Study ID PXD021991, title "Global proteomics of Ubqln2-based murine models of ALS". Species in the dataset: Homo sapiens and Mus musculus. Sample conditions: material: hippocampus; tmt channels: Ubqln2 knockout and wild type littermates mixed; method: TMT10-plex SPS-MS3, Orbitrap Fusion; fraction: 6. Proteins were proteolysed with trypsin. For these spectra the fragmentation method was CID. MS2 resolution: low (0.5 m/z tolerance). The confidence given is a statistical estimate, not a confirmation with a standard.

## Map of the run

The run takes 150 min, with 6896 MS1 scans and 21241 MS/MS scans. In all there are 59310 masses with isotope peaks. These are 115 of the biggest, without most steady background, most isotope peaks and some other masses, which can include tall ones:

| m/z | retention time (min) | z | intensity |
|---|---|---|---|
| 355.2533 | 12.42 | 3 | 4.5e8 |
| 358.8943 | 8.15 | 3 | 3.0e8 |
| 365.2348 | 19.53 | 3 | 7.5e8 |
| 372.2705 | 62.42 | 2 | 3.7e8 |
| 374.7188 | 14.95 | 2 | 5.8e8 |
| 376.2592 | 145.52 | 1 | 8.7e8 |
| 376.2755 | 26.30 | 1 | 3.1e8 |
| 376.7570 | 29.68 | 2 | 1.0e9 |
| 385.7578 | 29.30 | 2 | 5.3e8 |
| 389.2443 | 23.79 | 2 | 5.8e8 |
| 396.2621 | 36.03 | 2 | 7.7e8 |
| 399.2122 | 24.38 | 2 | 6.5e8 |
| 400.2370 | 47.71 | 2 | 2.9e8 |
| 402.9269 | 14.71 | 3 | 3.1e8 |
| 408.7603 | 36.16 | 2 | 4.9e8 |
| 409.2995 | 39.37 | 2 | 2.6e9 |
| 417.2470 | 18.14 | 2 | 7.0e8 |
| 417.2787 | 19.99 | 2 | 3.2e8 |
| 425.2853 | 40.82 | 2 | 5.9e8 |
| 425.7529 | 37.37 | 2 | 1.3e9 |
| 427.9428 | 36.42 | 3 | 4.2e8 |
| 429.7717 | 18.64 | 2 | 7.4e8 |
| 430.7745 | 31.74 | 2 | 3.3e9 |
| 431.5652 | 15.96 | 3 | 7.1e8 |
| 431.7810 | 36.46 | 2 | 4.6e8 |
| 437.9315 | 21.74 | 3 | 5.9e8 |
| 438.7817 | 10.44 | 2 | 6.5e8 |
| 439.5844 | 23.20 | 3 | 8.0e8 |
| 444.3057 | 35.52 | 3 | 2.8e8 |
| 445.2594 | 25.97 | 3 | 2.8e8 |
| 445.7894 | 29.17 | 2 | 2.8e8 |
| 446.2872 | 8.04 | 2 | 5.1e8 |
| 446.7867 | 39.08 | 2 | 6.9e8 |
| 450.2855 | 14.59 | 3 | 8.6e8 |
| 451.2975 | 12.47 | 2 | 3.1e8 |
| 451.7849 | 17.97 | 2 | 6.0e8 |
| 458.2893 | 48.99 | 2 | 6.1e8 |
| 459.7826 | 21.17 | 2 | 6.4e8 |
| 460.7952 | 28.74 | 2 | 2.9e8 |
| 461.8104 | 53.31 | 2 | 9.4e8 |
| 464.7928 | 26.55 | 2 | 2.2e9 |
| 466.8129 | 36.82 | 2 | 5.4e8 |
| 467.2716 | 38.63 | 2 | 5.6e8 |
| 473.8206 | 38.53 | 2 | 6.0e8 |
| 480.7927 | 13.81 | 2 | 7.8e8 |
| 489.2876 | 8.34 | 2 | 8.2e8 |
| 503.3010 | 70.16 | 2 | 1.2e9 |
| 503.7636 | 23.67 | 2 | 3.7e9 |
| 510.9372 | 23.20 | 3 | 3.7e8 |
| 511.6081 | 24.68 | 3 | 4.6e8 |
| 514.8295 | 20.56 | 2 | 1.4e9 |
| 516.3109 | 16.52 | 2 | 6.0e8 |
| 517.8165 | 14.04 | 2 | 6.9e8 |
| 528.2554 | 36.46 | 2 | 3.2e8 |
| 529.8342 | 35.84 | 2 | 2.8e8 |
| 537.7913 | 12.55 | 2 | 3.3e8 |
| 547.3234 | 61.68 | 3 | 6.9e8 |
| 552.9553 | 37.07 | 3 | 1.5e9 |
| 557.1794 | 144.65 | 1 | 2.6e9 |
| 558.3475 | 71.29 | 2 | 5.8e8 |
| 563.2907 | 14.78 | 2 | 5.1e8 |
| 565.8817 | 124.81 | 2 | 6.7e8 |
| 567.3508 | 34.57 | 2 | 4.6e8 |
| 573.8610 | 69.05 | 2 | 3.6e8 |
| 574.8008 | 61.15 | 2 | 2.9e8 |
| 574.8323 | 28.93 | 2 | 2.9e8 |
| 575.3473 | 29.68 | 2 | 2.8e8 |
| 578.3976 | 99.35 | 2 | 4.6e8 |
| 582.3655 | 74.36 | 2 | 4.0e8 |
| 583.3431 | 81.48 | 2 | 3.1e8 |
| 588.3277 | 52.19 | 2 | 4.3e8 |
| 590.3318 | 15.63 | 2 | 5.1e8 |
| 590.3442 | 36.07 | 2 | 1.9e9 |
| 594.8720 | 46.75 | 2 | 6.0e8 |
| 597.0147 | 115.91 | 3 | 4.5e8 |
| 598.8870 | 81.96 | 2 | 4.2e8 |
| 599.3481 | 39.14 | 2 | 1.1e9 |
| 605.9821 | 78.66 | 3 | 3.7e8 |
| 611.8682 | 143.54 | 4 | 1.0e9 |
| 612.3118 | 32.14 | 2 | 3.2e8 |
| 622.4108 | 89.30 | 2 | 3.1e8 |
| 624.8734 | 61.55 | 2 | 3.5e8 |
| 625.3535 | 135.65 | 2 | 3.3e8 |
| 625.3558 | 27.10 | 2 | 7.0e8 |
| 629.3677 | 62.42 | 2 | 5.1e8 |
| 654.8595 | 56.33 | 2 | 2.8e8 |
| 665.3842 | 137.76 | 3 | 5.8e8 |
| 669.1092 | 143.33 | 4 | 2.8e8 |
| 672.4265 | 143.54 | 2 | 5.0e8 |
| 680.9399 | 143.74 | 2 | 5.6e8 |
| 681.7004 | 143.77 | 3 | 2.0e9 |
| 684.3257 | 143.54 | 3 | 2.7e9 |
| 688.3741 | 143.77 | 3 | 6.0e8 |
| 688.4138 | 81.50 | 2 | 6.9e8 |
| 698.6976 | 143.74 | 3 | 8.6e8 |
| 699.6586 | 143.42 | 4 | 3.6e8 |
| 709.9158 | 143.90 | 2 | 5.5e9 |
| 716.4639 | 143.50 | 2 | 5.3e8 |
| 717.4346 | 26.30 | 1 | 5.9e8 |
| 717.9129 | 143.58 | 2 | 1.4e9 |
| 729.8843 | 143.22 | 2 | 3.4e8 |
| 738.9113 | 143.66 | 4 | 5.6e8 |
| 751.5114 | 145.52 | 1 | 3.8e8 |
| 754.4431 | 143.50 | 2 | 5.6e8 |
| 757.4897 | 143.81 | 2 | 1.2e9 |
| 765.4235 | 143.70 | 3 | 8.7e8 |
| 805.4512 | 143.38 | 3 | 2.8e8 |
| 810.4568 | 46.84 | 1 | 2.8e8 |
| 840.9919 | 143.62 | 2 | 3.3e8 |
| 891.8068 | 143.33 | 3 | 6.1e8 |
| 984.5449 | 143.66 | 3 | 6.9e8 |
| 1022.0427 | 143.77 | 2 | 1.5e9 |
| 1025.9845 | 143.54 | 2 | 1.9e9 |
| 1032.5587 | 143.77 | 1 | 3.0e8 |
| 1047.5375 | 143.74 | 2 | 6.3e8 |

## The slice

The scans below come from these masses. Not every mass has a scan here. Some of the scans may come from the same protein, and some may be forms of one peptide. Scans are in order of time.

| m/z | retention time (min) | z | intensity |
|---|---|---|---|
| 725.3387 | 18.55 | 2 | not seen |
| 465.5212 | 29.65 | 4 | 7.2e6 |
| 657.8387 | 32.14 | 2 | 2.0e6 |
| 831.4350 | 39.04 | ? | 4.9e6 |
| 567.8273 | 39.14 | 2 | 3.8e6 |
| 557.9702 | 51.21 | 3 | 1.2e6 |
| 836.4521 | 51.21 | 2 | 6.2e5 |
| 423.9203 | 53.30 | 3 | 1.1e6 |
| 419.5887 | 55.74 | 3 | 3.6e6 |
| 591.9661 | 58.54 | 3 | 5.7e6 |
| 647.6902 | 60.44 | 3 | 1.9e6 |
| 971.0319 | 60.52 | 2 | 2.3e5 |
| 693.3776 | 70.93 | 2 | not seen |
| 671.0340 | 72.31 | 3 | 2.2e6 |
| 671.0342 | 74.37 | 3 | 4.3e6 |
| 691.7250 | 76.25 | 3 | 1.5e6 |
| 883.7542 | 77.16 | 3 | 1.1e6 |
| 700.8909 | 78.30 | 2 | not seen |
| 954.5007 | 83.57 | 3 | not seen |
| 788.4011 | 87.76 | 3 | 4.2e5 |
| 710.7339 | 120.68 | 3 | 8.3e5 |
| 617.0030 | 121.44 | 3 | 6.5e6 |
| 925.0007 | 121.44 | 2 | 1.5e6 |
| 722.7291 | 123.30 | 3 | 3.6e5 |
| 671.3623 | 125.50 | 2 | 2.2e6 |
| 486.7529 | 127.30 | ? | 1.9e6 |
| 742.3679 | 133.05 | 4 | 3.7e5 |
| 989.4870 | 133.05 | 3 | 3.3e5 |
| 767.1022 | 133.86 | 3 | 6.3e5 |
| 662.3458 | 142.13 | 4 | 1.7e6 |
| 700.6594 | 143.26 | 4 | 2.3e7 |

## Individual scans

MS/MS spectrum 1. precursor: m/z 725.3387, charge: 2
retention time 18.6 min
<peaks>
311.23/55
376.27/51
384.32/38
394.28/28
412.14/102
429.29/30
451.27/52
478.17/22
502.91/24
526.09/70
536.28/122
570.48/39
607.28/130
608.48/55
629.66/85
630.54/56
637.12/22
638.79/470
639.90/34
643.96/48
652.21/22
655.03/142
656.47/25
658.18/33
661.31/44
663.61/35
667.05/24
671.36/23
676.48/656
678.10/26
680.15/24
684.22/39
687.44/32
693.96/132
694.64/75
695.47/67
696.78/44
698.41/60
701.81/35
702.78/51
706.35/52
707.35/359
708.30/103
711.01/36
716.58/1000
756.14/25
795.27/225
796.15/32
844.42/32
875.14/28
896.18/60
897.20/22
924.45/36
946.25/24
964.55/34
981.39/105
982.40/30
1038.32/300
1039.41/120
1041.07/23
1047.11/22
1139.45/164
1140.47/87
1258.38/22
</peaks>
Peak labels: -
Proposed sequence: unidentified

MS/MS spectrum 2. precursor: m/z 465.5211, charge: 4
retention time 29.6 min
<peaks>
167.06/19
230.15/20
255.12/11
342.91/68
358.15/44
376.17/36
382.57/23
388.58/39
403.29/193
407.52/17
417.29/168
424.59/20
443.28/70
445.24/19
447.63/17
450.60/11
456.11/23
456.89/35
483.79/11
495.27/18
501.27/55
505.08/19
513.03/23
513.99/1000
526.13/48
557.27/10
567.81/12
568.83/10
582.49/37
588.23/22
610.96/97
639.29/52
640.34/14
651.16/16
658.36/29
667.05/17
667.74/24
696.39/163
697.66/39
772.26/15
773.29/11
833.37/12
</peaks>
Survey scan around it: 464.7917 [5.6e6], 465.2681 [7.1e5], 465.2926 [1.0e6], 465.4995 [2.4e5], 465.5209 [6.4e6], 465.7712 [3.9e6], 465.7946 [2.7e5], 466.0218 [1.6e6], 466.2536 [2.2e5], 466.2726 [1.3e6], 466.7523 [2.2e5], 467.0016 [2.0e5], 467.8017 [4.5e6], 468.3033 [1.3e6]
Peak labels:
* 376.17 = y(1)
* 417.29 = b(6)^2
* 513.99 = y(7)^2
* 526.13 = b(3)
* 582.49 = y(8)^2
* 588.23 = y(3)
* 610.96 = y(9)^2
* 639.29 = b(4)
* 640.34 = b(4) M+1
* 658.36 = y(10)-H2O^2
* 667.74 = y(10)^2
* 696.39 = b(5)
* 833.37 = b(6)
Proposed sequence: (+229.16)-QPALGHPGQRPDK(+229.16) (99%)
Source protein: Tight junction protein 1 (Tjp1, P39447)

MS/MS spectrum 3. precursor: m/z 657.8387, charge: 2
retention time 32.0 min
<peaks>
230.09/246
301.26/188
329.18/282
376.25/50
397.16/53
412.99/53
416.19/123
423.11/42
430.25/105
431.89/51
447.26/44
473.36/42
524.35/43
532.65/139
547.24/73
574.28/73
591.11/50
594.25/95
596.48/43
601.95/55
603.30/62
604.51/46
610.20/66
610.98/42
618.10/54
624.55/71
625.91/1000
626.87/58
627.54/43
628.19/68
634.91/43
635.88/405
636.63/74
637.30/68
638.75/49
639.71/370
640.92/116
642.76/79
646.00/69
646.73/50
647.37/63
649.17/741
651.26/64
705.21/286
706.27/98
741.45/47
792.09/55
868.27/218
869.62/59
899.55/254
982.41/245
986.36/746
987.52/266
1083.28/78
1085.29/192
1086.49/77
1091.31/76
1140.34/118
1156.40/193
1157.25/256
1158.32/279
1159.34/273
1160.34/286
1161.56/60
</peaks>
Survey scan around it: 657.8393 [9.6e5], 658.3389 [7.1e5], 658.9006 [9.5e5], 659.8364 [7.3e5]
Peak labels:
* 301.26 = a(1)
* 329.18 = b(1)
* 416.19 = b(2)
* 430.25 = y(4)-NH3
* 447.26 = y(4)
* 473.36 = b(3)
* 574.28 = b(4)
* 610.20 = y(5)
* 649.17 = precursor-H2O^2
* 705.21 = b(5)
* 706.27 = b(5) M+1
* 741.45 = y(6)
* 868.27 = b(6)
* 899.55 = y(8)
* 982.41 = b(7)
* 986.36 = y(9)
* 987.52 = y(9) M+1
* 1083.28 = b(8)
* 1140.34 = b(9)
Proposed sequence: (+229.16)-VSGTMYNTGR (99%)
Source protein: Carbonic anhydrase-related protein 10 (Ca10, P61215)

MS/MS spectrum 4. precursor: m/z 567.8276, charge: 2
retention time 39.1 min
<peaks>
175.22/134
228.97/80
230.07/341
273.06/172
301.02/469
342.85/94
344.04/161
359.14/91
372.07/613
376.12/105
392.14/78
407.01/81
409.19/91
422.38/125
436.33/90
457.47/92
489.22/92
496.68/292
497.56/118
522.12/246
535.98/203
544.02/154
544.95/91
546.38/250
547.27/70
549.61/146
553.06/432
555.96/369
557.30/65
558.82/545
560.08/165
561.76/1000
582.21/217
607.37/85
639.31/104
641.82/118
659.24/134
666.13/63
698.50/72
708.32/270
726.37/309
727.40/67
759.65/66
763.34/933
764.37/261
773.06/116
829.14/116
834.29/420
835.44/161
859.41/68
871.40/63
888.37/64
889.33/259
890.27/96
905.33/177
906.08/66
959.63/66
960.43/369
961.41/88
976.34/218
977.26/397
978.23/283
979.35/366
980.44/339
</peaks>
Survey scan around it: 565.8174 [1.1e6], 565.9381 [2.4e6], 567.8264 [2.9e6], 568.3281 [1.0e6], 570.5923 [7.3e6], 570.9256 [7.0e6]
Peak labels:
* 228.97 = y(2)-NH3
* 273.06 = a(1)
* 301.02 = b(1)
* 344.04 = a(2)
* 372.07 = b(2)
* 392.14 = y(3)-NH3
* 409.19 = y(3)
* 553.06 = y(5)
* 558.82 = precursor-H2O^2
* 582.21 = b(4)
* 639.31 = b(5)
* 666.13 = y(6)
* 708.32 = b(6)-H2O
* 726.37 = b(6)
* 727.40 = b(6) M+1
* 763.34 = y(7)
* 764.37 = y(7) M+1
* 834.29 = y(8)
* 835.44 = y(8) M+1
* 871.40 = b(7)-H2O
* 889.33 = b(7)
* 890.27 = b(7) M+1
* 960.43 = b(8)
* 961.41 = b(8) M+1
Proposed sequence: (+229.16)-AAPLGSYAR (99%)
Source protein: Apical junction component 1 homolog (Ajm1, A2AJA9)

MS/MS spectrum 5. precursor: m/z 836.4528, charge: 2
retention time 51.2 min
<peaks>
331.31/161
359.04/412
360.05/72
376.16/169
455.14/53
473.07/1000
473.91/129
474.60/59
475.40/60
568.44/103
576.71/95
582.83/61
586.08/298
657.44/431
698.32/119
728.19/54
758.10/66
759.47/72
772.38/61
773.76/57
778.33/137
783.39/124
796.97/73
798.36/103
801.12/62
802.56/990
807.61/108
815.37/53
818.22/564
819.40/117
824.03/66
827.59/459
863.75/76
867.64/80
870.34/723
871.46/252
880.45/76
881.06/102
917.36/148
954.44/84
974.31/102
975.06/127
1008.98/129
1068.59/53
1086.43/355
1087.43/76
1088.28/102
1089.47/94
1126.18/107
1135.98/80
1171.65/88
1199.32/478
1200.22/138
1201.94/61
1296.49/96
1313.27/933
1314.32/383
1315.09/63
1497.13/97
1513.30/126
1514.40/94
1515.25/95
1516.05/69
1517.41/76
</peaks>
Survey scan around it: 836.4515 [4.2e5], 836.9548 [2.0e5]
Peak labels:
* 331.31 = a(1)
* 359.04 = b(1)
* 360.05 = b(1) M+1
* 376.16 = y(1)
* 455.14 = y(2)-H2O
* 473.07 = y(2)
* 473.91 = y(2) M+1
* 586.08 = y(3)
* 657.44 = y(10)^2
* 698.32 = b(4)
* 802.56 = y(5)
* 827.59 = precursor-H2O^2
* 870.34 = b(6)
* 871.46 = b(6) M+1
* 917.36 = y(6)
* 974.31 = y(7)
* 1086.43 = b(8)
* 1087.43 = b(8) M+1
* 1088.28 = y(8)
* 1199.32 = b(9)
* 1200.22 = b(9) M+1
* 1296.49 = b(10)
* 1313.27 = y(10)
* 1314.32 = y(10) M+1
Proposed sequence: (+229.16)-EPQNGDSELPK(+229.16) (99%)
Source protein: Heat shock 70 kDa protein 13 (Hspa13, Q8BM72)

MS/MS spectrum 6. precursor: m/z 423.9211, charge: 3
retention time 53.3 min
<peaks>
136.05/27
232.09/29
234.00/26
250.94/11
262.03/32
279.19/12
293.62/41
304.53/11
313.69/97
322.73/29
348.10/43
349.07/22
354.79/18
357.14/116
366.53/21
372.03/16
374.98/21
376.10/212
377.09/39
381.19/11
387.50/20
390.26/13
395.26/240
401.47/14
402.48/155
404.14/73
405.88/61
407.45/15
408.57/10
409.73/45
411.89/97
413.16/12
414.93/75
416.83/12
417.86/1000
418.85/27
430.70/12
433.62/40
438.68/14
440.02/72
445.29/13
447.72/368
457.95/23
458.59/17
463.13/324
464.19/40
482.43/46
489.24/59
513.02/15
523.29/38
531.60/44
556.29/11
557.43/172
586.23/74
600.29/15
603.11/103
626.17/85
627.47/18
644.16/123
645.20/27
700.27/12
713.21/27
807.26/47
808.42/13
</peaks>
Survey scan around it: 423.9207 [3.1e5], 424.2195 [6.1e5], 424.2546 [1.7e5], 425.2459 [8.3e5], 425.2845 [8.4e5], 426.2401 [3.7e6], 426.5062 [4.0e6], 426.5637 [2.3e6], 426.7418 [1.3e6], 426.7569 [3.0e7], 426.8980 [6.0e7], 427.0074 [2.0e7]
Peak labels:
* 136.05 = imm(Y)
* 232.09 = y(2)^2
* 313.69 = y(3)^2 or b(4)-H2O^2
* 322.73 = b(4)^2
* 357.14 = y(4)^2
* 376.10 = y(1)
* 377.09 = y(1) M+1
* 395.26 = b(5)-H2O^2
* 404.14 = b(5)^2
* 417.86 = precursor-H2O^3
* 447.72 = b(6)^2
* 463.13 = y(2)
* 464.19 = y(2) M+1
* 626.17 = y(3)
* 644.16 = b(4)
* 645.20 = b(4) M+1
* 713.21 = y(4)
* 807.26 = b(5)
* 808.42 = b(5) M+1
Proposed sequence: (+229.16)-EVVSYSK(+229.16) (85%); or (+229.16)-LSVDYSK(+229.16) (5%)
Source protein: Cytoplasmic dynein 1 intermediate chain 1 (Dync1i1, O88485) (or a close relative)

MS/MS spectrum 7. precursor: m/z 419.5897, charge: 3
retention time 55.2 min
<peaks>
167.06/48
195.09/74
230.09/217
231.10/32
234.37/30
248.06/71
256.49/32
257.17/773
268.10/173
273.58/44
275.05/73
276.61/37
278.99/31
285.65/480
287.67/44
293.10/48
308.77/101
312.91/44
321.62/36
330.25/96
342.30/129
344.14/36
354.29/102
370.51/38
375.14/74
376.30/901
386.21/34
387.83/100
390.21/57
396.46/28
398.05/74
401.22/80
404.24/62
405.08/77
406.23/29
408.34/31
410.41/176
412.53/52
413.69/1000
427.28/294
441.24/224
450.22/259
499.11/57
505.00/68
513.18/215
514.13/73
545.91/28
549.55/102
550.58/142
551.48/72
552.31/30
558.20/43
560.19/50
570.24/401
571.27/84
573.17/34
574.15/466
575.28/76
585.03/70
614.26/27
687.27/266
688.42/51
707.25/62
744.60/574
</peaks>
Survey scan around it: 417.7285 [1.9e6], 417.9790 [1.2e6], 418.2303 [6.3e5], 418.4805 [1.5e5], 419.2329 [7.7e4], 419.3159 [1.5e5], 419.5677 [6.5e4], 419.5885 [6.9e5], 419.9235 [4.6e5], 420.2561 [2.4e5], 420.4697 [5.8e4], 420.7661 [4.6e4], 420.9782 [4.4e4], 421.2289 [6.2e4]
Peak labels:
* 257.17 = y(2)^2
* 285.65 = y(3)^2
* 342.30 = y(4)^2
* 376.30 = y(1)
* 413.69 = precursor-H2O^3
* 441.24 = b(6)^2
* 513.18 = y(2)
* 514.13 = y(2) M+1
* 570.24 = y(3)
* 571.27 = y(3) M+1
* 574.15 = b(3)
* 575.28 = b(3) M+1
* 687.27 = b(4)
* 688.42 = b(4) M+1
Proposed sequence: (+229.16)-GTWLGHK(+229.16) (99%)
Source protein: Diacylglycerol lipase-alpha (Dagla, Q6WQJ1)

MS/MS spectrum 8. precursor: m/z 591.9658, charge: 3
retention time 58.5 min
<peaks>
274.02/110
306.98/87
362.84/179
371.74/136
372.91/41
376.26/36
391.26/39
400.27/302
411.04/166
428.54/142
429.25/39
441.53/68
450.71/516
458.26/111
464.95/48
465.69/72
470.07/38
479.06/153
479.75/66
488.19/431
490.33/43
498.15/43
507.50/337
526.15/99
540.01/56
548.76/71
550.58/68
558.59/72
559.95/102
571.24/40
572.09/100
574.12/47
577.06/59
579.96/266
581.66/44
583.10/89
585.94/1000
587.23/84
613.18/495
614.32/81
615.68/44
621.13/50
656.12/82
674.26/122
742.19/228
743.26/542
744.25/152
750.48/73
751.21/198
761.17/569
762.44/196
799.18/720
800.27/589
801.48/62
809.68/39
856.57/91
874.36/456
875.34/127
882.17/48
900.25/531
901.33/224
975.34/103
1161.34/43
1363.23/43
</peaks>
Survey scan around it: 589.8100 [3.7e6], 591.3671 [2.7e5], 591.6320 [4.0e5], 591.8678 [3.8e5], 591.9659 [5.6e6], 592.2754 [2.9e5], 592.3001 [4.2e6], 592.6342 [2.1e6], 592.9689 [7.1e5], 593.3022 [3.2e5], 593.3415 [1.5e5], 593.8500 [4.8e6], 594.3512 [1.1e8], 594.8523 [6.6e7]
Peak labels:
* 274.02 = y(2)
* 306.98 = y(5)^2
* 371.74 = y(6)^2
* 400.27 = y(7)^2
* 411.04 = y(3)
* 441.53 = y(8)-H2O^2
* 450.71 = y(8)^2
* 458.26 = b(2)
* 479.06 = b(7)-H2O^2
* 488.19 = b(7)^2
* 498.15 = y(9)-H2O^2
* 507.50 = y(9)^2 or b(8)-H2O^2
* 526.15 = y(4)
* 550.58 = y(10)^2
* 572.09 = b(9)-H2O^2
* 581.66 = b(9)^2
* 585.94 = precursor-H2O^3
* 587.23 = b(3)
* 613.18 = y(5)
* 614.32 = y(5) M+1
* 615.68 = b(10)-H2O^2
* 656.12 = b(4)-H2O
* 674.26 = b(4)
* 742.19 = y(6)
* 743.26 = b(5)-H2O
* 744.25 = b(5)-H2O M+1
* 751.21 = b(12)^2
* 761.17 = b(5)
* 799.18 = y(7)
* 874.36 = b(6)
* 875.34 = b(6) M+1
* 900.25 = y(8)
* 901.33 = y(8) M+1
* 975.34 = b(7)
* 1161.34 = b(9)
Proposed sequence: (+229.16)-IDESSLTGESDHVR (99%)
Source protein: Calcium-transporting ATPase (Atp2b3, Q0VF55)

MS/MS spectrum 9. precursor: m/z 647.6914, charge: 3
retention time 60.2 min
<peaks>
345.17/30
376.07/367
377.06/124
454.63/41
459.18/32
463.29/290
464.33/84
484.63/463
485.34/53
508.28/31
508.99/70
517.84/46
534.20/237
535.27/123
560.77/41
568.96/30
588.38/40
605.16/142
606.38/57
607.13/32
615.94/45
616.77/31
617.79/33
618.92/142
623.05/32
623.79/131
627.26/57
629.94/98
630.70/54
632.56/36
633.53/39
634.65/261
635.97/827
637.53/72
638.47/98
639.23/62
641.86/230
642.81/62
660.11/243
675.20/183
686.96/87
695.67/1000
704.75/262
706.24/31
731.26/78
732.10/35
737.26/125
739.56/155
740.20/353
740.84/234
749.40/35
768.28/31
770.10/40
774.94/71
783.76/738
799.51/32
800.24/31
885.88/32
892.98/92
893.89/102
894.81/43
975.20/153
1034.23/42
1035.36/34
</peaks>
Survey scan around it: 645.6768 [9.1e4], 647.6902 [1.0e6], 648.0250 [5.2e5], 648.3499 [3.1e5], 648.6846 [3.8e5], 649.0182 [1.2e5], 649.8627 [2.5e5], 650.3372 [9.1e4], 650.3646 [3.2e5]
Peak labels:
* 376.07 = y(1)
* 377.06 = y(1) M+1
* 463.29 = y(2)
* 464.33 = y(2) M+1
* 517.84 = b(8)^2
* 534.20 = y(3)
* 605.16 = y(4)
* 618.92 = y(10)^2
* 641.86 = precursor-H2O^3
* 704.75 = b(12)^2
* 706.24 = y(5)
* 740.20 = b(13)^2
* 783.76 = b(14)^2
Proposed sequence: (+229.16)-LSTSSETVNSTAASK(+229.16) (90%)
Source protein: Neuronal tyrosine-phosphorylated phosphoinositide-3-kinase adapter 2 (Nyap2, Q8BM65)

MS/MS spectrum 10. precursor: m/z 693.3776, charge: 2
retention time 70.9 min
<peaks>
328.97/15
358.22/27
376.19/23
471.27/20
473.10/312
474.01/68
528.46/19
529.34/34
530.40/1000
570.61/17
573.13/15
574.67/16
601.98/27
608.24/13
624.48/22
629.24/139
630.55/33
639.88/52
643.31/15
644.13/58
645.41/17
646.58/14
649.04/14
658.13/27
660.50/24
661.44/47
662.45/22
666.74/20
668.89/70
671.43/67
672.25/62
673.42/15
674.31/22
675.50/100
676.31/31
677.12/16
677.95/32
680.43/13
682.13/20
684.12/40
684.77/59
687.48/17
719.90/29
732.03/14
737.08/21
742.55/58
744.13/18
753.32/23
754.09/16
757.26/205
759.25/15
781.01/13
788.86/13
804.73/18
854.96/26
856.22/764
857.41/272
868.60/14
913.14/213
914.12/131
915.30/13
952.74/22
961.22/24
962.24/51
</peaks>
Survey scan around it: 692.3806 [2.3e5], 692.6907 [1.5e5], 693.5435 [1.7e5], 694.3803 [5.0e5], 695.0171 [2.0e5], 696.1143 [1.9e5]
Peak labels:
* 358.22 = y(1)-H2O
* 376.19 = y(1)
* 471.27 = y(7)^2
* 473.10 = y(2)
* 474.01 = y(2) M+1
* 530.40 = y(3)
* 629.24 = y(4)
* 644.13 = b(6)
* 757.26 = b(7)
* 856.22 = b(8)
* 857.41 = b(8) M+1
* 913.14 = b(9)
* 914.12 = b(9) M+1
Proposed sequence: (+42.01)-SEADQALVGPK(+229.16) (99%)
Source protein: General transcription factor 3C polypeptide 4 (Gtf3c4, Q8BMQ2)

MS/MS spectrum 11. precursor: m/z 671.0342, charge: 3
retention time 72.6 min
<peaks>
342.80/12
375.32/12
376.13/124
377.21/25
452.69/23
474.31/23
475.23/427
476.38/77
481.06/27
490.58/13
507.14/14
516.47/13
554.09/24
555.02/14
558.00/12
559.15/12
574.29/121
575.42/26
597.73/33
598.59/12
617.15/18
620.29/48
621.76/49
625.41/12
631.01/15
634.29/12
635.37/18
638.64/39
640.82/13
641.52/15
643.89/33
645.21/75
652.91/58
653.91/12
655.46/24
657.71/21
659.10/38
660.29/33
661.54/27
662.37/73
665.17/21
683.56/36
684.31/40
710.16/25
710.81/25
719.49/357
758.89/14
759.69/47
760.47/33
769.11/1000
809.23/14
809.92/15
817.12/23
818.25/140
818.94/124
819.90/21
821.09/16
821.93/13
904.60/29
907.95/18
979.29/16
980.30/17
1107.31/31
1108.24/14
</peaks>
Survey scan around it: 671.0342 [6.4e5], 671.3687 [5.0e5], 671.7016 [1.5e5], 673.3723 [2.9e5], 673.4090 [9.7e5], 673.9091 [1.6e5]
Peak labels:
* 376.13 = y(1)
* 377.21 = y(1) M+1
* 452.69 = y(7)^2
* 475.23 = y(2)
* 476.38 = y(2) M+1
* 574.29 = y(3)
* 575.42 = y(3) M+1
* 597.73 = b(9)^2
* 620.29 = b(3)
* 652.91 = y(11)^2
* 719.49 = b(12)^2
* 769.11 = b(13)^2
* 818.25 = b(14)^2
* 1107.31 = b(8)
* 1108.24 = b(8) M+1
Proposed sequence: (+229.16)-NYISNSAQSN(+0.98)GAVVK(+229.16) (95%)
Source protein: Neurexin-1 (Nrxn1, Q9CS84) (or a close relative)

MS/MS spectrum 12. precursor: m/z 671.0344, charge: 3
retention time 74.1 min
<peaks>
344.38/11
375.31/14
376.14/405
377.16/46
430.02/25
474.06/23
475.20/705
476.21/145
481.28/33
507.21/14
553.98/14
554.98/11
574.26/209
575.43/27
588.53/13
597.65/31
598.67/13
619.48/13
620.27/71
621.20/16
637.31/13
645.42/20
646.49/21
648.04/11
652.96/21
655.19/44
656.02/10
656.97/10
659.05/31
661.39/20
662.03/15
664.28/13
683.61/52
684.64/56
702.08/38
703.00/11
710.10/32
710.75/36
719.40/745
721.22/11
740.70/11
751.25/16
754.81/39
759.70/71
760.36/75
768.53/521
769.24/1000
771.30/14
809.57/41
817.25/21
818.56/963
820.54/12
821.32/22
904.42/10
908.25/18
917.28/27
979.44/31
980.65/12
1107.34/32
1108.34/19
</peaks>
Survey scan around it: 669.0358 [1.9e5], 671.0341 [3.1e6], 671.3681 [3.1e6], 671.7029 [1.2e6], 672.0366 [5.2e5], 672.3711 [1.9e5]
The same precursor as scan 11, but 2 min later. Shared peaks include that scan's b(9)^2, b(12)^2, b(13)^2, b(14)^2, y(1), y(2), y(3) and y(11)^2.
Peak labels:
* 376.14 = y(1)
* 377.16 = y(1) M+1
* 475.20 = y(2)
* 476.21 = y(2) M+1
* 481.28 = b(7)-H2O^2
* 574.26 = y(3)
* 575.43 = y(3) M+1
* 597.65 = b(9)^2
* 620.27 = b(3)
* 621.20 = b(3) M+1
* 645.42 = y(4)
* 652.96 = y(11)^2
* 655.19 = b(10)^2
* 683.61 = b(11)^2
* 719.40 = b(12)^2
* 759.70 = b(13)-H2O^2
* 769.24 = b(13)^2
* 817.25 = y(6)
* 818.56 = b(14)^2
* 821.32 = b(5)
* 904.42 = y(7)
* 979.44 = b(7)
* 1107.34 = b(8)
* 1108.34 = b(8) M+1
Proposed sequence: (+229.16)-NYISNSAQSN(+0.98)GAVVK(+229.16) (95%)
Source protein: Neurexin-1 (Nrxn1, Q9CS84) (or a close relative)

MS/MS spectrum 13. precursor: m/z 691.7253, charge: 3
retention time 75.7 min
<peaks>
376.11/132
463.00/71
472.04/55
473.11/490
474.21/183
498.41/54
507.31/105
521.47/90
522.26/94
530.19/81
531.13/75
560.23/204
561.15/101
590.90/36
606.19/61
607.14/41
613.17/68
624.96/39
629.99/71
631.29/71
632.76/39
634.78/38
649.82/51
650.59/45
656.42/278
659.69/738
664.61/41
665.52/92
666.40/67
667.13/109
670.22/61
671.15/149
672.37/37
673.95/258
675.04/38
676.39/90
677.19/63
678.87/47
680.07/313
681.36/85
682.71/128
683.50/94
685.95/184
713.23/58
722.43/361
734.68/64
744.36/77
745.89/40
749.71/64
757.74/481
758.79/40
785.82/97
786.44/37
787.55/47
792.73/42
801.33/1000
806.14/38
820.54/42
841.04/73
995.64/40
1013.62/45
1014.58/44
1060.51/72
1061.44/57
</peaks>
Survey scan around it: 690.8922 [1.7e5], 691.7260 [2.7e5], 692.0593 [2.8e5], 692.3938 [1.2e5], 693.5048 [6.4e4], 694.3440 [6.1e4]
Peak labels:
* 376.11 = y(1)
* 473.11 = y(2)
* 474.21 = y(2) M+1
* 507.31 = y(8)^2
* 530.19 = b(4)
* 560.23 = y(3)
* 561.15 = y(3) M+1
* 631.29 = y(4)
* 656.42 = b(13)-H2O^2
* 665.52 = b(13)^2
* 680.07 = y(12)^2
* 685.95 = precursor-H2O^3
* 744.36 = y(5)
* 757.74 = b(15)^2
* 801.33 = b(16)^2
* 1013.62 = y(8)
* 1060.51 = b(10)
* 1061.44 = b(10) M+1
Proposed sequence: (+229.16)-SAAAPSASSTPTAIASPK(+229.16) (99%)
Source protein: Gamma-aminobutyric acid receptor subunit alpha-3 (Gabra3, P26049)

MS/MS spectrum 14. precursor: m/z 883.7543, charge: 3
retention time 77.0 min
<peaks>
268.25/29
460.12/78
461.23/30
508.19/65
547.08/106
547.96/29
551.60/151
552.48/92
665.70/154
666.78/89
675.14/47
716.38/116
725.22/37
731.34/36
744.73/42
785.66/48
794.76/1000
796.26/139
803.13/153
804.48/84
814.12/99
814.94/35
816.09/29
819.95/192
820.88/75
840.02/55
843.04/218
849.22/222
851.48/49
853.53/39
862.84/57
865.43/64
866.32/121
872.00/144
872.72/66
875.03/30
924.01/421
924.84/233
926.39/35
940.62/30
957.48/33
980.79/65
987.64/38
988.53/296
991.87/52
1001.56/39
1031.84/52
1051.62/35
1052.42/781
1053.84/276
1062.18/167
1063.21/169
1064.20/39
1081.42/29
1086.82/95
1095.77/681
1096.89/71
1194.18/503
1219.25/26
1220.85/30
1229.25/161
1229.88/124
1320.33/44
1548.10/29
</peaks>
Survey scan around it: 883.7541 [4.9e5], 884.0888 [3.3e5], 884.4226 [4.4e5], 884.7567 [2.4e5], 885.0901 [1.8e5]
Peak labels:
* 460.12 = y(5)
* 461.23 = y(5) M+1
* 508.19 = b(7)^2
* 547.08 = y(6)
* 547.96 = y(6) M+1
* 551.60 = b(8)^2
* 665.70 = b(10)^2
* 675.14 = y(7)
* 716.38 = b(11)^2
* 744.73 = b(12)^2
* 794.76 = b(13)^2
* 803.13 = y(8)
* 924.01 = b(15)^2
* 1052.42 = b(17)^2
* 1062.18 = y(10)
* 1086.82 = b(18)-NH3^2 or b(18)-H2O^2
* 1095.77 = b(18)^2
* 1229.25 = b(21)^2
Proposed sequence: (+229.16)-QGADREESPMTGVC(+57.02)VQQSPVASS (99%)
Source protein: Dual specificity tyrosine-phosphorylation-regulated kinase 1A (Dyrk1a, Q61214)

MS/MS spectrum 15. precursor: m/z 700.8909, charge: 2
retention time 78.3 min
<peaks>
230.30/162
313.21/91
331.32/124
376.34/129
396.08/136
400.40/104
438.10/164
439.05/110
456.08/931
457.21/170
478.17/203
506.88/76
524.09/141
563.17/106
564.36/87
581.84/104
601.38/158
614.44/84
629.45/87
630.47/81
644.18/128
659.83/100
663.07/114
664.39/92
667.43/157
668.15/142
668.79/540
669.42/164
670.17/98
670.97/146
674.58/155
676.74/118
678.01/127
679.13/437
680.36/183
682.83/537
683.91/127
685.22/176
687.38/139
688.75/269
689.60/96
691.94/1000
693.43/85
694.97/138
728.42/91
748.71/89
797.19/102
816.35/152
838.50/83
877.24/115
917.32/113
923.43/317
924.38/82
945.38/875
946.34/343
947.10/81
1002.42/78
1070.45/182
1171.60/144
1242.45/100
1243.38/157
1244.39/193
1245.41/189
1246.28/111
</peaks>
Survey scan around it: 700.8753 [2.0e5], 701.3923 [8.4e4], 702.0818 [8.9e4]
Peak labels:
* 438.10 = y(4)-H2O
* 456.08 = y(4)
* 457.21 = y(4) M+1
* 478.17 = b(2)
* 691.94 = precursor-H2O^2
* 816.35 = b(5)
* 923.43 = y(8)
* 924.38 = y(8) M+1
* 945.38 = b(6)
* 946.34 = b(6) M+1
* 1070.45 = y(9)
Proposed sequence: (+229.16)-TFPIQEPPSR (98%)
Source protein: Apical junction component 1 homolog (Ajm1, A2AJA9)

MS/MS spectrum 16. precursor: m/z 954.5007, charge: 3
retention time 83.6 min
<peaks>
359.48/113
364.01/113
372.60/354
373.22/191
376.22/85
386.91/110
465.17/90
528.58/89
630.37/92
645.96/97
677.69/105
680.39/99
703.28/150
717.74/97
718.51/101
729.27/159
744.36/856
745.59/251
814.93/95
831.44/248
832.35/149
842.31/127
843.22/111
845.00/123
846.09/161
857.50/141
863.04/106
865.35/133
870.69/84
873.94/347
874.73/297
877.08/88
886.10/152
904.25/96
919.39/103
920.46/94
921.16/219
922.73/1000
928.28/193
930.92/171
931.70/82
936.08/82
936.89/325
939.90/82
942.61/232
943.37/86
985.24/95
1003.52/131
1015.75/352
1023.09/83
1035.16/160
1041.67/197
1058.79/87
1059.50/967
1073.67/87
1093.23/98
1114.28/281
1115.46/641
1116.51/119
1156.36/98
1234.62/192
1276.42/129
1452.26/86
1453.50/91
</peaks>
Peak labels:
* 372.60 = y(5)^2 or b(5)^2
* 376.22 = y(1)
* 630.37 = y(4)-NH3
* 729.27 = b(12)^2
* 744.36 = y(5)
* 831.44 = y(6)
* 832.35 = y(6) M+1
* 842.31 = b(6)
* 873.94 = y(14)^2
* 1015.75 = b(17)^2
* 1059.50 = y(18)^2 or b(18)^2
* 1073.67 = y(8)
Proposed sequence: (+229.16)-NPSSQVSGQPFVQTTNQSPPSSK(+229.16) isolated at M+1 (85%)
Source protein: Poly(A) RNA polymerase, mitochondrial (Mtpap, Q9D0D3)

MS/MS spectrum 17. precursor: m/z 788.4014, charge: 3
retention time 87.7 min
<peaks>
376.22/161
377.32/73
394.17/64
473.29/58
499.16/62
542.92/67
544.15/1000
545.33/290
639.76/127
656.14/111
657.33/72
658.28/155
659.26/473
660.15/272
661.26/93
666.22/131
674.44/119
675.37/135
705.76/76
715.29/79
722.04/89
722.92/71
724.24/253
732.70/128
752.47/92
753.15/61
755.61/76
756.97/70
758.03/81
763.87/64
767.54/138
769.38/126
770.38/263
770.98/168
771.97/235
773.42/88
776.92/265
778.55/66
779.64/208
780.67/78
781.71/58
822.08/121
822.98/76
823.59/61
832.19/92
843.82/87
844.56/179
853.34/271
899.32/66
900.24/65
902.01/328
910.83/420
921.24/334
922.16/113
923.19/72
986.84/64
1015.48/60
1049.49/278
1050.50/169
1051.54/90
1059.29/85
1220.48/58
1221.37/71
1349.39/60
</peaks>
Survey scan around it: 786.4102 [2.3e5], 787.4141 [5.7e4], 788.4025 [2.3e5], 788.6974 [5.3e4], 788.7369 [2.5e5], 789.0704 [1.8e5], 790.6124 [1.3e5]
Peak labels:
* 376.22 = y(1)
* 394.17 = y(5)^2
* 473.29 = b(2)
* 544.15 = y(3)
* 545.33 = y(3) M+1
* 639.76 = b(10)^2
* 658.28 = b(4)-NH3 or y(11)^2
* 659.26 = y(4)
* 722.04 = y(12)^2
* 732.70 = b(12)^2
* 769.38 = y(5)-H2O
* 770.38 = y(5)-NH3
* 843.82 = b(14)-H2O^2
* 853.34 = b(14)^2
* 910.83 = b(15)^2
* 921.24 = b(6)
* 922.16 = b(6) M+1
* 1015.48 = y(7)
* 1049.49 = b(7)
* 1050.50 = b(7) M+1
* 1220.48 = b(9)
Proposed sequence: (+229.16)-ENSDFVQGNGADLQDPAK(+229.16) (99%)
Source protein: Fibulin-1 (Fbln1, Q08879)

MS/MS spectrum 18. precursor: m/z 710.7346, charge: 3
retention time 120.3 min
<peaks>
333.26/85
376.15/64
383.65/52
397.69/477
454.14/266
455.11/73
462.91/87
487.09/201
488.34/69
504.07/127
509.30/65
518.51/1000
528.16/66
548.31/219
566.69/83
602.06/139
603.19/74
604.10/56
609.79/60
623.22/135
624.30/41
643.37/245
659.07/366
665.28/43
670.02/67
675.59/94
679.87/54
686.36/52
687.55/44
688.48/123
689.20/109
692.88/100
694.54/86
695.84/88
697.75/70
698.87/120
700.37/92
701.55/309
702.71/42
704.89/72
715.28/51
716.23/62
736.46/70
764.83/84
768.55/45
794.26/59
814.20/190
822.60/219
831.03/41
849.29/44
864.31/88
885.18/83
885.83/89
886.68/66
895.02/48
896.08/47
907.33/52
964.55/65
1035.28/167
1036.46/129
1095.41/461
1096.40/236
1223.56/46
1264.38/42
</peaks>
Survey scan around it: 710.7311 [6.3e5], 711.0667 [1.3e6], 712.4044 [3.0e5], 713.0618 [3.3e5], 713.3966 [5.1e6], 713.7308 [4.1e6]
Peak labels:
* 333.26 = b(5)^2
* 397.69 = b(6)^2
* 487.09 = y(4)
* 518.51 = b(8)^2
* 528.16 = b(4)
* 548.31 = y(10)^2
* 566.69 = b(9)^2
* 602.06 = y(5)
* 623.22 = b(10)^2
* 643.37 = b(16)^3
* 659.07 = b(11)^2
* 665.28 = b(5)
* 675.59 = b(17)^3
* 701.55 = y(6)
* 702.71 = y(6) M+1
* 715.28 = b(12)^2
* 764.83 = b(13)^2
* 794.26 = b(6)
* 814.20 = y(7)
* 822.60 = b(14)^2
* 885.18 = y(8)
* 907.33 = b(7)
* 964.55 = b(16)^2
* 1035.28 = b(8)
* 1036.46 = b(8) M+1
* 1095.41 = y(10)
* 1096.40 = y(10) M+1
* 1223.56 = y(11)
Proposed sequence: (+229.16)-VAAGHELQPLAIVDQRPS (99%)
Source protein: Gap junction alpha-1 protein (Gja1, P23242)

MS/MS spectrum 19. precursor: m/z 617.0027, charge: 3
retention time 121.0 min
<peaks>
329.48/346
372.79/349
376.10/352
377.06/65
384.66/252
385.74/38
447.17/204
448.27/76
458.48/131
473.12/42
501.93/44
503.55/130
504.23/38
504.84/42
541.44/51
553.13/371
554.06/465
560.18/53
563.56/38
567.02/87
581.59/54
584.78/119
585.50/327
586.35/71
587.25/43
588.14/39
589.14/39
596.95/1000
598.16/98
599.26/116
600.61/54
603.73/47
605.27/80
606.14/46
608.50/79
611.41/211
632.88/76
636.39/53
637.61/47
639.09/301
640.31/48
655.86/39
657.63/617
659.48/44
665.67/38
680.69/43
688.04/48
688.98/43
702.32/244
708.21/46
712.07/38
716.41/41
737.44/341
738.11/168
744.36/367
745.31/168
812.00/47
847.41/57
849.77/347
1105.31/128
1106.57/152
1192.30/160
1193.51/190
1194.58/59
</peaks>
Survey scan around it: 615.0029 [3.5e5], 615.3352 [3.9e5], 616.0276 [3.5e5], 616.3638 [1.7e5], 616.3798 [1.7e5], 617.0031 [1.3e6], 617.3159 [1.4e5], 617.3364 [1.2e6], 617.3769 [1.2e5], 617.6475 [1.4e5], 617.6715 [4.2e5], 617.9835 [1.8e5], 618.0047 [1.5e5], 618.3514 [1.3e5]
Peak labels:
* 329.48 = y(4)^2
* 372.79 = y(5)^2
* 376.10 = y(1)
* 377.06 = y(1) M+1
* 447.17 = y(2)
* 448.27 = y(2) M+1
* 473.12 = b(3)
* 503.55 = b(7)^2
* 553.13 = b(8)^2
* 560.18 = y(3)
* 567.02 = y(8)-H2O^2 or y(8)-NH3^2
* 596.95 = b(9)^2
* 702.32 = b(11)^2
* 737.44 = b(12)^2
* 744.36 = y(5)
* 745.31 = y(5) M+1
* 1105.31 = b(8)
* 1192.30 = b(9)
Proposed sequence: (+229.16)-GDAPEC(+57.02)FVSPLAK(+229.16) (99%)
Source protein: Monofunctional C1-tetrahydrofolate synthase, mitochondrial (Mthfd1l, Q3V3R1)

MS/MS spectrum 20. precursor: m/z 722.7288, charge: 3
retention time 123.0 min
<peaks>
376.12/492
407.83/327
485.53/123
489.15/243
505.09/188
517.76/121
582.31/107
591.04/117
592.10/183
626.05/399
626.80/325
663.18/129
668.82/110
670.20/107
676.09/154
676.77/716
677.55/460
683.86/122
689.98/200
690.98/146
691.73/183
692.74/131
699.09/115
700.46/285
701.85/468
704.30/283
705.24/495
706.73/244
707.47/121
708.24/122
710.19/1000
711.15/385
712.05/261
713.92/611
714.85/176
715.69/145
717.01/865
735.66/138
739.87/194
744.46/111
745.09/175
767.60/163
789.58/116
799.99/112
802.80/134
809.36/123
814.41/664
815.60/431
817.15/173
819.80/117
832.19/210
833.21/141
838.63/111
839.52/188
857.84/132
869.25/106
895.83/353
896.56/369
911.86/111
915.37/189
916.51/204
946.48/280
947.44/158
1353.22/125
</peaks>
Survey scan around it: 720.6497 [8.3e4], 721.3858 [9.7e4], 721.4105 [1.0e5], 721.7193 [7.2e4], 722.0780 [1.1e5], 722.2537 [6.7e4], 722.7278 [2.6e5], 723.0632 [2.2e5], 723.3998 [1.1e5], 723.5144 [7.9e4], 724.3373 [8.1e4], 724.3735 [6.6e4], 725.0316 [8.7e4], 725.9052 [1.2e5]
Peak labels:
* 376.12 = y(1)
* 407.83 = y(5)^2
* 489.15 = y(2)
* 517.76 = b(8)-H2O^2
* 591.04 = b(9)^2
* 626.05 = b(10)^2
* 676.77 = b(11)^2
* 814.41 = y(5)
* 815.60 = y(5) M+1
* 839.52 = b(14)^2
* 895.83 = b(15)^2
* 915.37 = y(6)
Proposed sequence: (+229.16)-TFPSDSSTQATPDLLK(+229.16) (90%)
Source protein: Cingulin-like protein 1 (Cgnl1, Q6AW69)

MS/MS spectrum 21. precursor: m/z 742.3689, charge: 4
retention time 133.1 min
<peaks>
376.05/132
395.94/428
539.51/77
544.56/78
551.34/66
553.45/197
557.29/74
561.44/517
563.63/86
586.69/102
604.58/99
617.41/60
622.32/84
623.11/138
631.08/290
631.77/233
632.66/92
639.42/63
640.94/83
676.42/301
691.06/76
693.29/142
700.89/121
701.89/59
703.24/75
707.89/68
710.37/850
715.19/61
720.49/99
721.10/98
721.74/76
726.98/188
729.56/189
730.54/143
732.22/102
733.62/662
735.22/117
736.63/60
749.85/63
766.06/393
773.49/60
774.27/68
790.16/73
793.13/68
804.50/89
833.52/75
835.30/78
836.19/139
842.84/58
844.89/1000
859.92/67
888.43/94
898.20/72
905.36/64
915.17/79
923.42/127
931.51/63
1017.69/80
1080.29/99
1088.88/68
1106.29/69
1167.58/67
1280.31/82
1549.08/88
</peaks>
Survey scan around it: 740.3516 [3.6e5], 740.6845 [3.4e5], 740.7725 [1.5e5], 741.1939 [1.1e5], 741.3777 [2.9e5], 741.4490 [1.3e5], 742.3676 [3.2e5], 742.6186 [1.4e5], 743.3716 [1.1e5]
Peak labels:
* 376.05 = y(1)
* 395.94 = y(5)^2
* 539.51 = y(2)
* 553.45 = b(7)^2
* 561.44 = y(8)^2
* 676.42 = y(4)-NH3
* 693.29 = y(4)
* 700.89 = y(11)-H2O^2
* 710.37 = y(11)^2
* 766.06 = b(12)-H2O^2
* 773.49 = y(5)-NH3
* 774.27 = b(4)
* 844.89 = y(14)^2
* 888.43 = b(5)
* 923.42 = b(15)^2
* 931.51 = y(16)^2
* 1080.29 = b(18)-H2O^2
Proposed sequence: (+229.16)-YAYFNGC(+57.02)SSPTAPLSPM(+15.99)SPPGYK(+229.16) (99%)
Source protein: Gap junction alpha-1 protein (Gja1, P23242)

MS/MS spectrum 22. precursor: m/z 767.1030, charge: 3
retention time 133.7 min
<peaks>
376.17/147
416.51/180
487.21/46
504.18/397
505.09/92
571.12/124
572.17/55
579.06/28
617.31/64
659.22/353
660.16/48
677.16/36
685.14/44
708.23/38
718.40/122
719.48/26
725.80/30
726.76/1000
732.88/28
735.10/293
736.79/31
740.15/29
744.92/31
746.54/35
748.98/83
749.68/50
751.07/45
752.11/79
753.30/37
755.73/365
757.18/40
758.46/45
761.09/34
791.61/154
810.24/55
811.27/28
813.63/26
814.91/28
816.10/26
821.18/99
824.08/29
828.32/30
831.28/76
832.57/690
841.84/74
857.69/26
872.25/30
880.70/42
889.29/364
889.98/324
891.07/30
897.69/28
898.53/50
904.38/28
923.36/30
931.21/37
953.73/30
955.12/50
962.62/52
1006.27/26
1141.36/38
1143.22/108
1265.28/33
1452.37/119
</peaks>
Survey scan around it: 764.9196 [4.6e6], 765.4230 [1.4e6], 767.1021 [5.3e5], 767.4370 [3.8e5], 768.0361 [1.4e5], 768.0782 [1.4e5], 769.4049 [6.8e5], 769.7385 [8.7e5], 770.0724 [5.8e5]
Peak labels:
* 376.17 = y(1)
* 416.51 = y(5)^2
* 487.21 = y(2)-NH3
* 504.18 = y(2)
* 505.09 = y(2) M+1
* 617.31 = y(3)
* 659.22 = b(4)
* 660.16 = b(4) M+1
* 718.40 = y(4)
* 719.48 = y(4) M+1
* 725.80 = b(12)-H2O^2
* 735.10 = b(12)^2
* 791.61 = b(13)^2
* 821.18 = y(13)^2
* 841.84 = b(14)^2
* 889.29 = b(15)-H2O^2
* 898.53 = b(15)^2
Proposed sequence: (+229.16)-TQTVPNTDGPDLLTLQK(+229.16) (90%)
Source protein: Cyclin-dependent kinase-like 5 (Cdkl5, Q3UTQ8)

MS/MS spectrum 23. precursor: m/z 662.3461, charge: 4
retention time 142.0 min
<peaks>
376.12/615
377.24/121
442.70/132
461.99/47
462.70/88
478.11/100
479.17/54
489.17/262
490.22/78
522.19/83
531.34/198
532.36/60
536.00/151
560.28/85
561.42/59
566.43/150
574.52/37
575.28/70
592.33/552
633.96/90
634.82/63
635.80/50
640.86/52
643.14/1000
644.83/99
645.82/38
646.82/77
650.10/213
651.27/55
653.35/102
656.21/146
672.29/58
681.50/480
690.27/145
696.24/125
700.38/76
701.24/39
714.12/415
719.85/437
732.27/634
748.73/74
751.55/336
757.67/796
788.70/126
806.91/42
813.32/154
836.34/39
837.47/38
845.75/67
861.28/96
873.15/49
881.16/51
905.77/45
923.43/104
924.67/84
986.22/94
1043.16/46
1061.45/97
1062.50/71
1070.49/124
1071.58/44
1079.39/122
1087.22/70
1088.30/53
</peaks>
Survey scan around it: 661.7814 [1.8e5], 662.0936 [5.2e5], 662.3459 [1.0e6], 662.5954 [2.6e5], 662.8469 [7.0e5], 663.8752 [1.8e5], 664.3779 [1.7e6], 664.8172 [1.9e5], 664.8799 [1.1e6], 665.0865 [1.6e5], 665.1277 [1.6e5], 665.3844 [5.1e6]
Peak labels:
* 376.12 = y(1)
* 377.24 = y(1) M+1
* 489.17 = y(2)
* 490.22 = y(2) M+1
* 560.28 = y(3)
* 566.43 = y(8)^2
* 592.33 = b(10)^2
* 633.96 = b(11)-H2O^2
* 643.14 = b(4) or b(11)^2
* 681.50 = y(10)^2
* 732.27 = y(11)^2
* 748.73 = b(13)-H2O^2
* 757.67 = b(13)^2
* 788.70 = y(12)^2
* 813.32 = b(6)
* 845.75 = y(13)^2
* 1070.49 = b(9)
* 1071.58 = b(9) M+1
* 1079.39 = b(19)^2
Proposed sequence: (+229.16)-IGNEGLAADLTDDPDTEEALK(+229.16) isolated at M+1 (99%)
Source protein: Striatin-3 (Strn3, Q9ERG2)

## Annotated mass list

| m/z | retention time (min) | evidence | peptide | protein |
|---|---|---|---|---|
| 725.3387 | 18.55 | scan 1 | unknown | - |
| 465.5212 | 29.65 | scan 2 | (+229.16)-QPALGHPGQRPDK(+229.16) | Tjp1 |
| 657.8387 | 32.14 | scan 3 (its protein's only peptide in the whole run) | (+229.16)-VSGTMYNTGR | Ca10 (rests on one peptide) |
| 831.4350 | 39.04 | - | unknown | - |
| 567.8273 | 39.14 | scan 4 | (+229.16)-AAPLGSYAR | Ajm1 |
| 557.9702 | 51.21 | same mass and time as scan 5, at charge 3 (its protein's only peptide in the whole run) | (+229.16)-EPQNGDSELPK(+229.16) | Hspa13 (rests on one peptide) |
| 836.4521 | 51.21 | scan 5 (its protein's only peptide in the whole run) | (+229.16)-EPQNGDSELPK(+229.16) | Hspa13 (rests on one peptide) |
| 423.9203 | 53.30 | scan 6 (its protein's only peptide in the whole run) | (+229.16)-EVVSYSK(+229.16) | Dync1i1 (or a close relative) (rests on one peptide) |
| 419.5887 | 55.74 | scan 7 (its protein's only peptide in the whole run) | (+229.16)-GTWLGHK(+229.16) | Dagla (rests on one peptide) |
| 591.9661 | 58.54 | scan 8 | (+229.16)-IDESSLTGESDHVR | Atp2b3 |
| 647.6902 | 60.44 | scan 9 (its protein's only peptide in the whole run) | (+229.16)-LSTSSETVNSTAASK(+229.16) | Nyap2 (rests on one peptide) |
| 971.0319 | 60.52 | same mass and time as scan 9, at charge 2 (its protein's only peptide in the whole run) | (+229.16)-LSTSSETVNSTAASK(+229.16) | Nyap2 (rests on one peptide) |
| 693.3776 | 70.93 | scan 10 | (+42.01)-SEADQALVGPK(+229.16) | Gtf3c4 |
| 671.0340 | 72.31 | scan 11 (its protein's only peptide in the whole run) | (+229.16)-NYISNSAQSN(+0.98)GAVVK(+229.16) | Nrxn1 (or a close relative) (rests on one peptide) |
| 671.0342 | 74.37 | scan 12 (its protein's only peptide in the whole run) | (+229.16)-NYISNSAQSN(+0.98)GAVVK(+229.16) | Nrxn1 (or a close relative) (rests on one peptide) |
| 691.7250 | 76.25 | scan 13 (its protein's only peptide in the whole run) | (+229.16)-SAAAPSASSTPTAIASPK(+229.16) | Gabra3 (rests on one peptide) |
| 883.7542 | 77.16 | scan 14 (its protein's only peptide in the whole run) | (+229.16)-QGADREESPMTGVC(+57.02)VQQSPVASS | Dyrk1a (rests on one peptide) |
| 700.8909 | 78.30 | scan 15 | (+229.16)-TFPIQEPPSR | Ajm1 |
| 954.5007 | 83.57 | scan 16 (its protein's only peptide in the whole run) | (+229.16)-NPSSQVSGQPFVQTTNQSPPSSK(+229.16) isolated at M+1 | Mtpap (rests on one peptide) |
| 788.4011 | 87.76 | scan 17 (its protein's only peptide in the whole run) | (+229.16)-ENSDFVQGNGADLQDPAK(+229.16) | Fbln1 (rests on one peptide) |
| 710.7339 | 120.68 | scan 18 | (+229.16)-VAAGHELQPLAIVDQRPS | Gja1 |
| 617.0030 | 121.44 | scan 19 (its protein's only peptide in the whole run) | (+229.16)-GDAPEC(+57.02)FVSPLAK(+229.16) | Mthfd1l (rests on one peptide) |
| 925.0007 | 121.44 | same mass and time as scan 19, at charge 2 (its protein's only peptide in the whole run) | (+229.16)-GDAPEC(+57.02)FVSPLAK(+229.16) | Mthfd1l (rests on one peptide) |
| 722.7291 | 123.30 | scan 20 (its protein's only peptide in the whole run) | (+229.16)-TFPSDSSTQATPDLLK(+229.16) | Cgnl1 (rests on one peptide) |
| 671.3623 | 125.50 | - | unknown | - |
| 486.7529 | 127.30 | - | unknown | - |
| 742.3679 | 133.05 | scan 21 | (+229.16)-YAYFNGC(+57.02)SSPTAPLSPM(+15.99)SPPGYK(+229.16) | Gja1 |
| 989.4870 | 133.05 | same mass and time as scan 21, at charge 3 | (+229.16)-YAYFNGC(+57.02)SSPTAPLSPM(+15.99)SPPGYK(+229.16) | Gja1 |
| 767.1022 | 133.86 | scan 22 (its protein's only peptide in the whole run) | (+229.16)-TQTVPNTDGPDLLTLQK(+229.16) | Cdkl5 (rests on one peptide) |
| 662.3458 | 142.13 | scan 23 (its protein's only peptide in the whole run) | (+229.16)-IGNEGLAADLTDDPDTEEALK(+229.16) isolated at M+1 | Strn3 (rests on one peptide) |
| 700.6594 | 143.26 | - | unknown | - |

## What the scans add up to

- Scans 4 and 15: 2 peptides of Apical junction component 1 homolog (Ajm1, A2AJA9). These scans cover residues 333-342 and 789-797 of its 974 residues.
- Scans 18 and 21: 2 peptides of Gap junction alpha-1 protein (Gja1, P23242). These scans cover residues 265-287 and 347-364 of its 382 residues.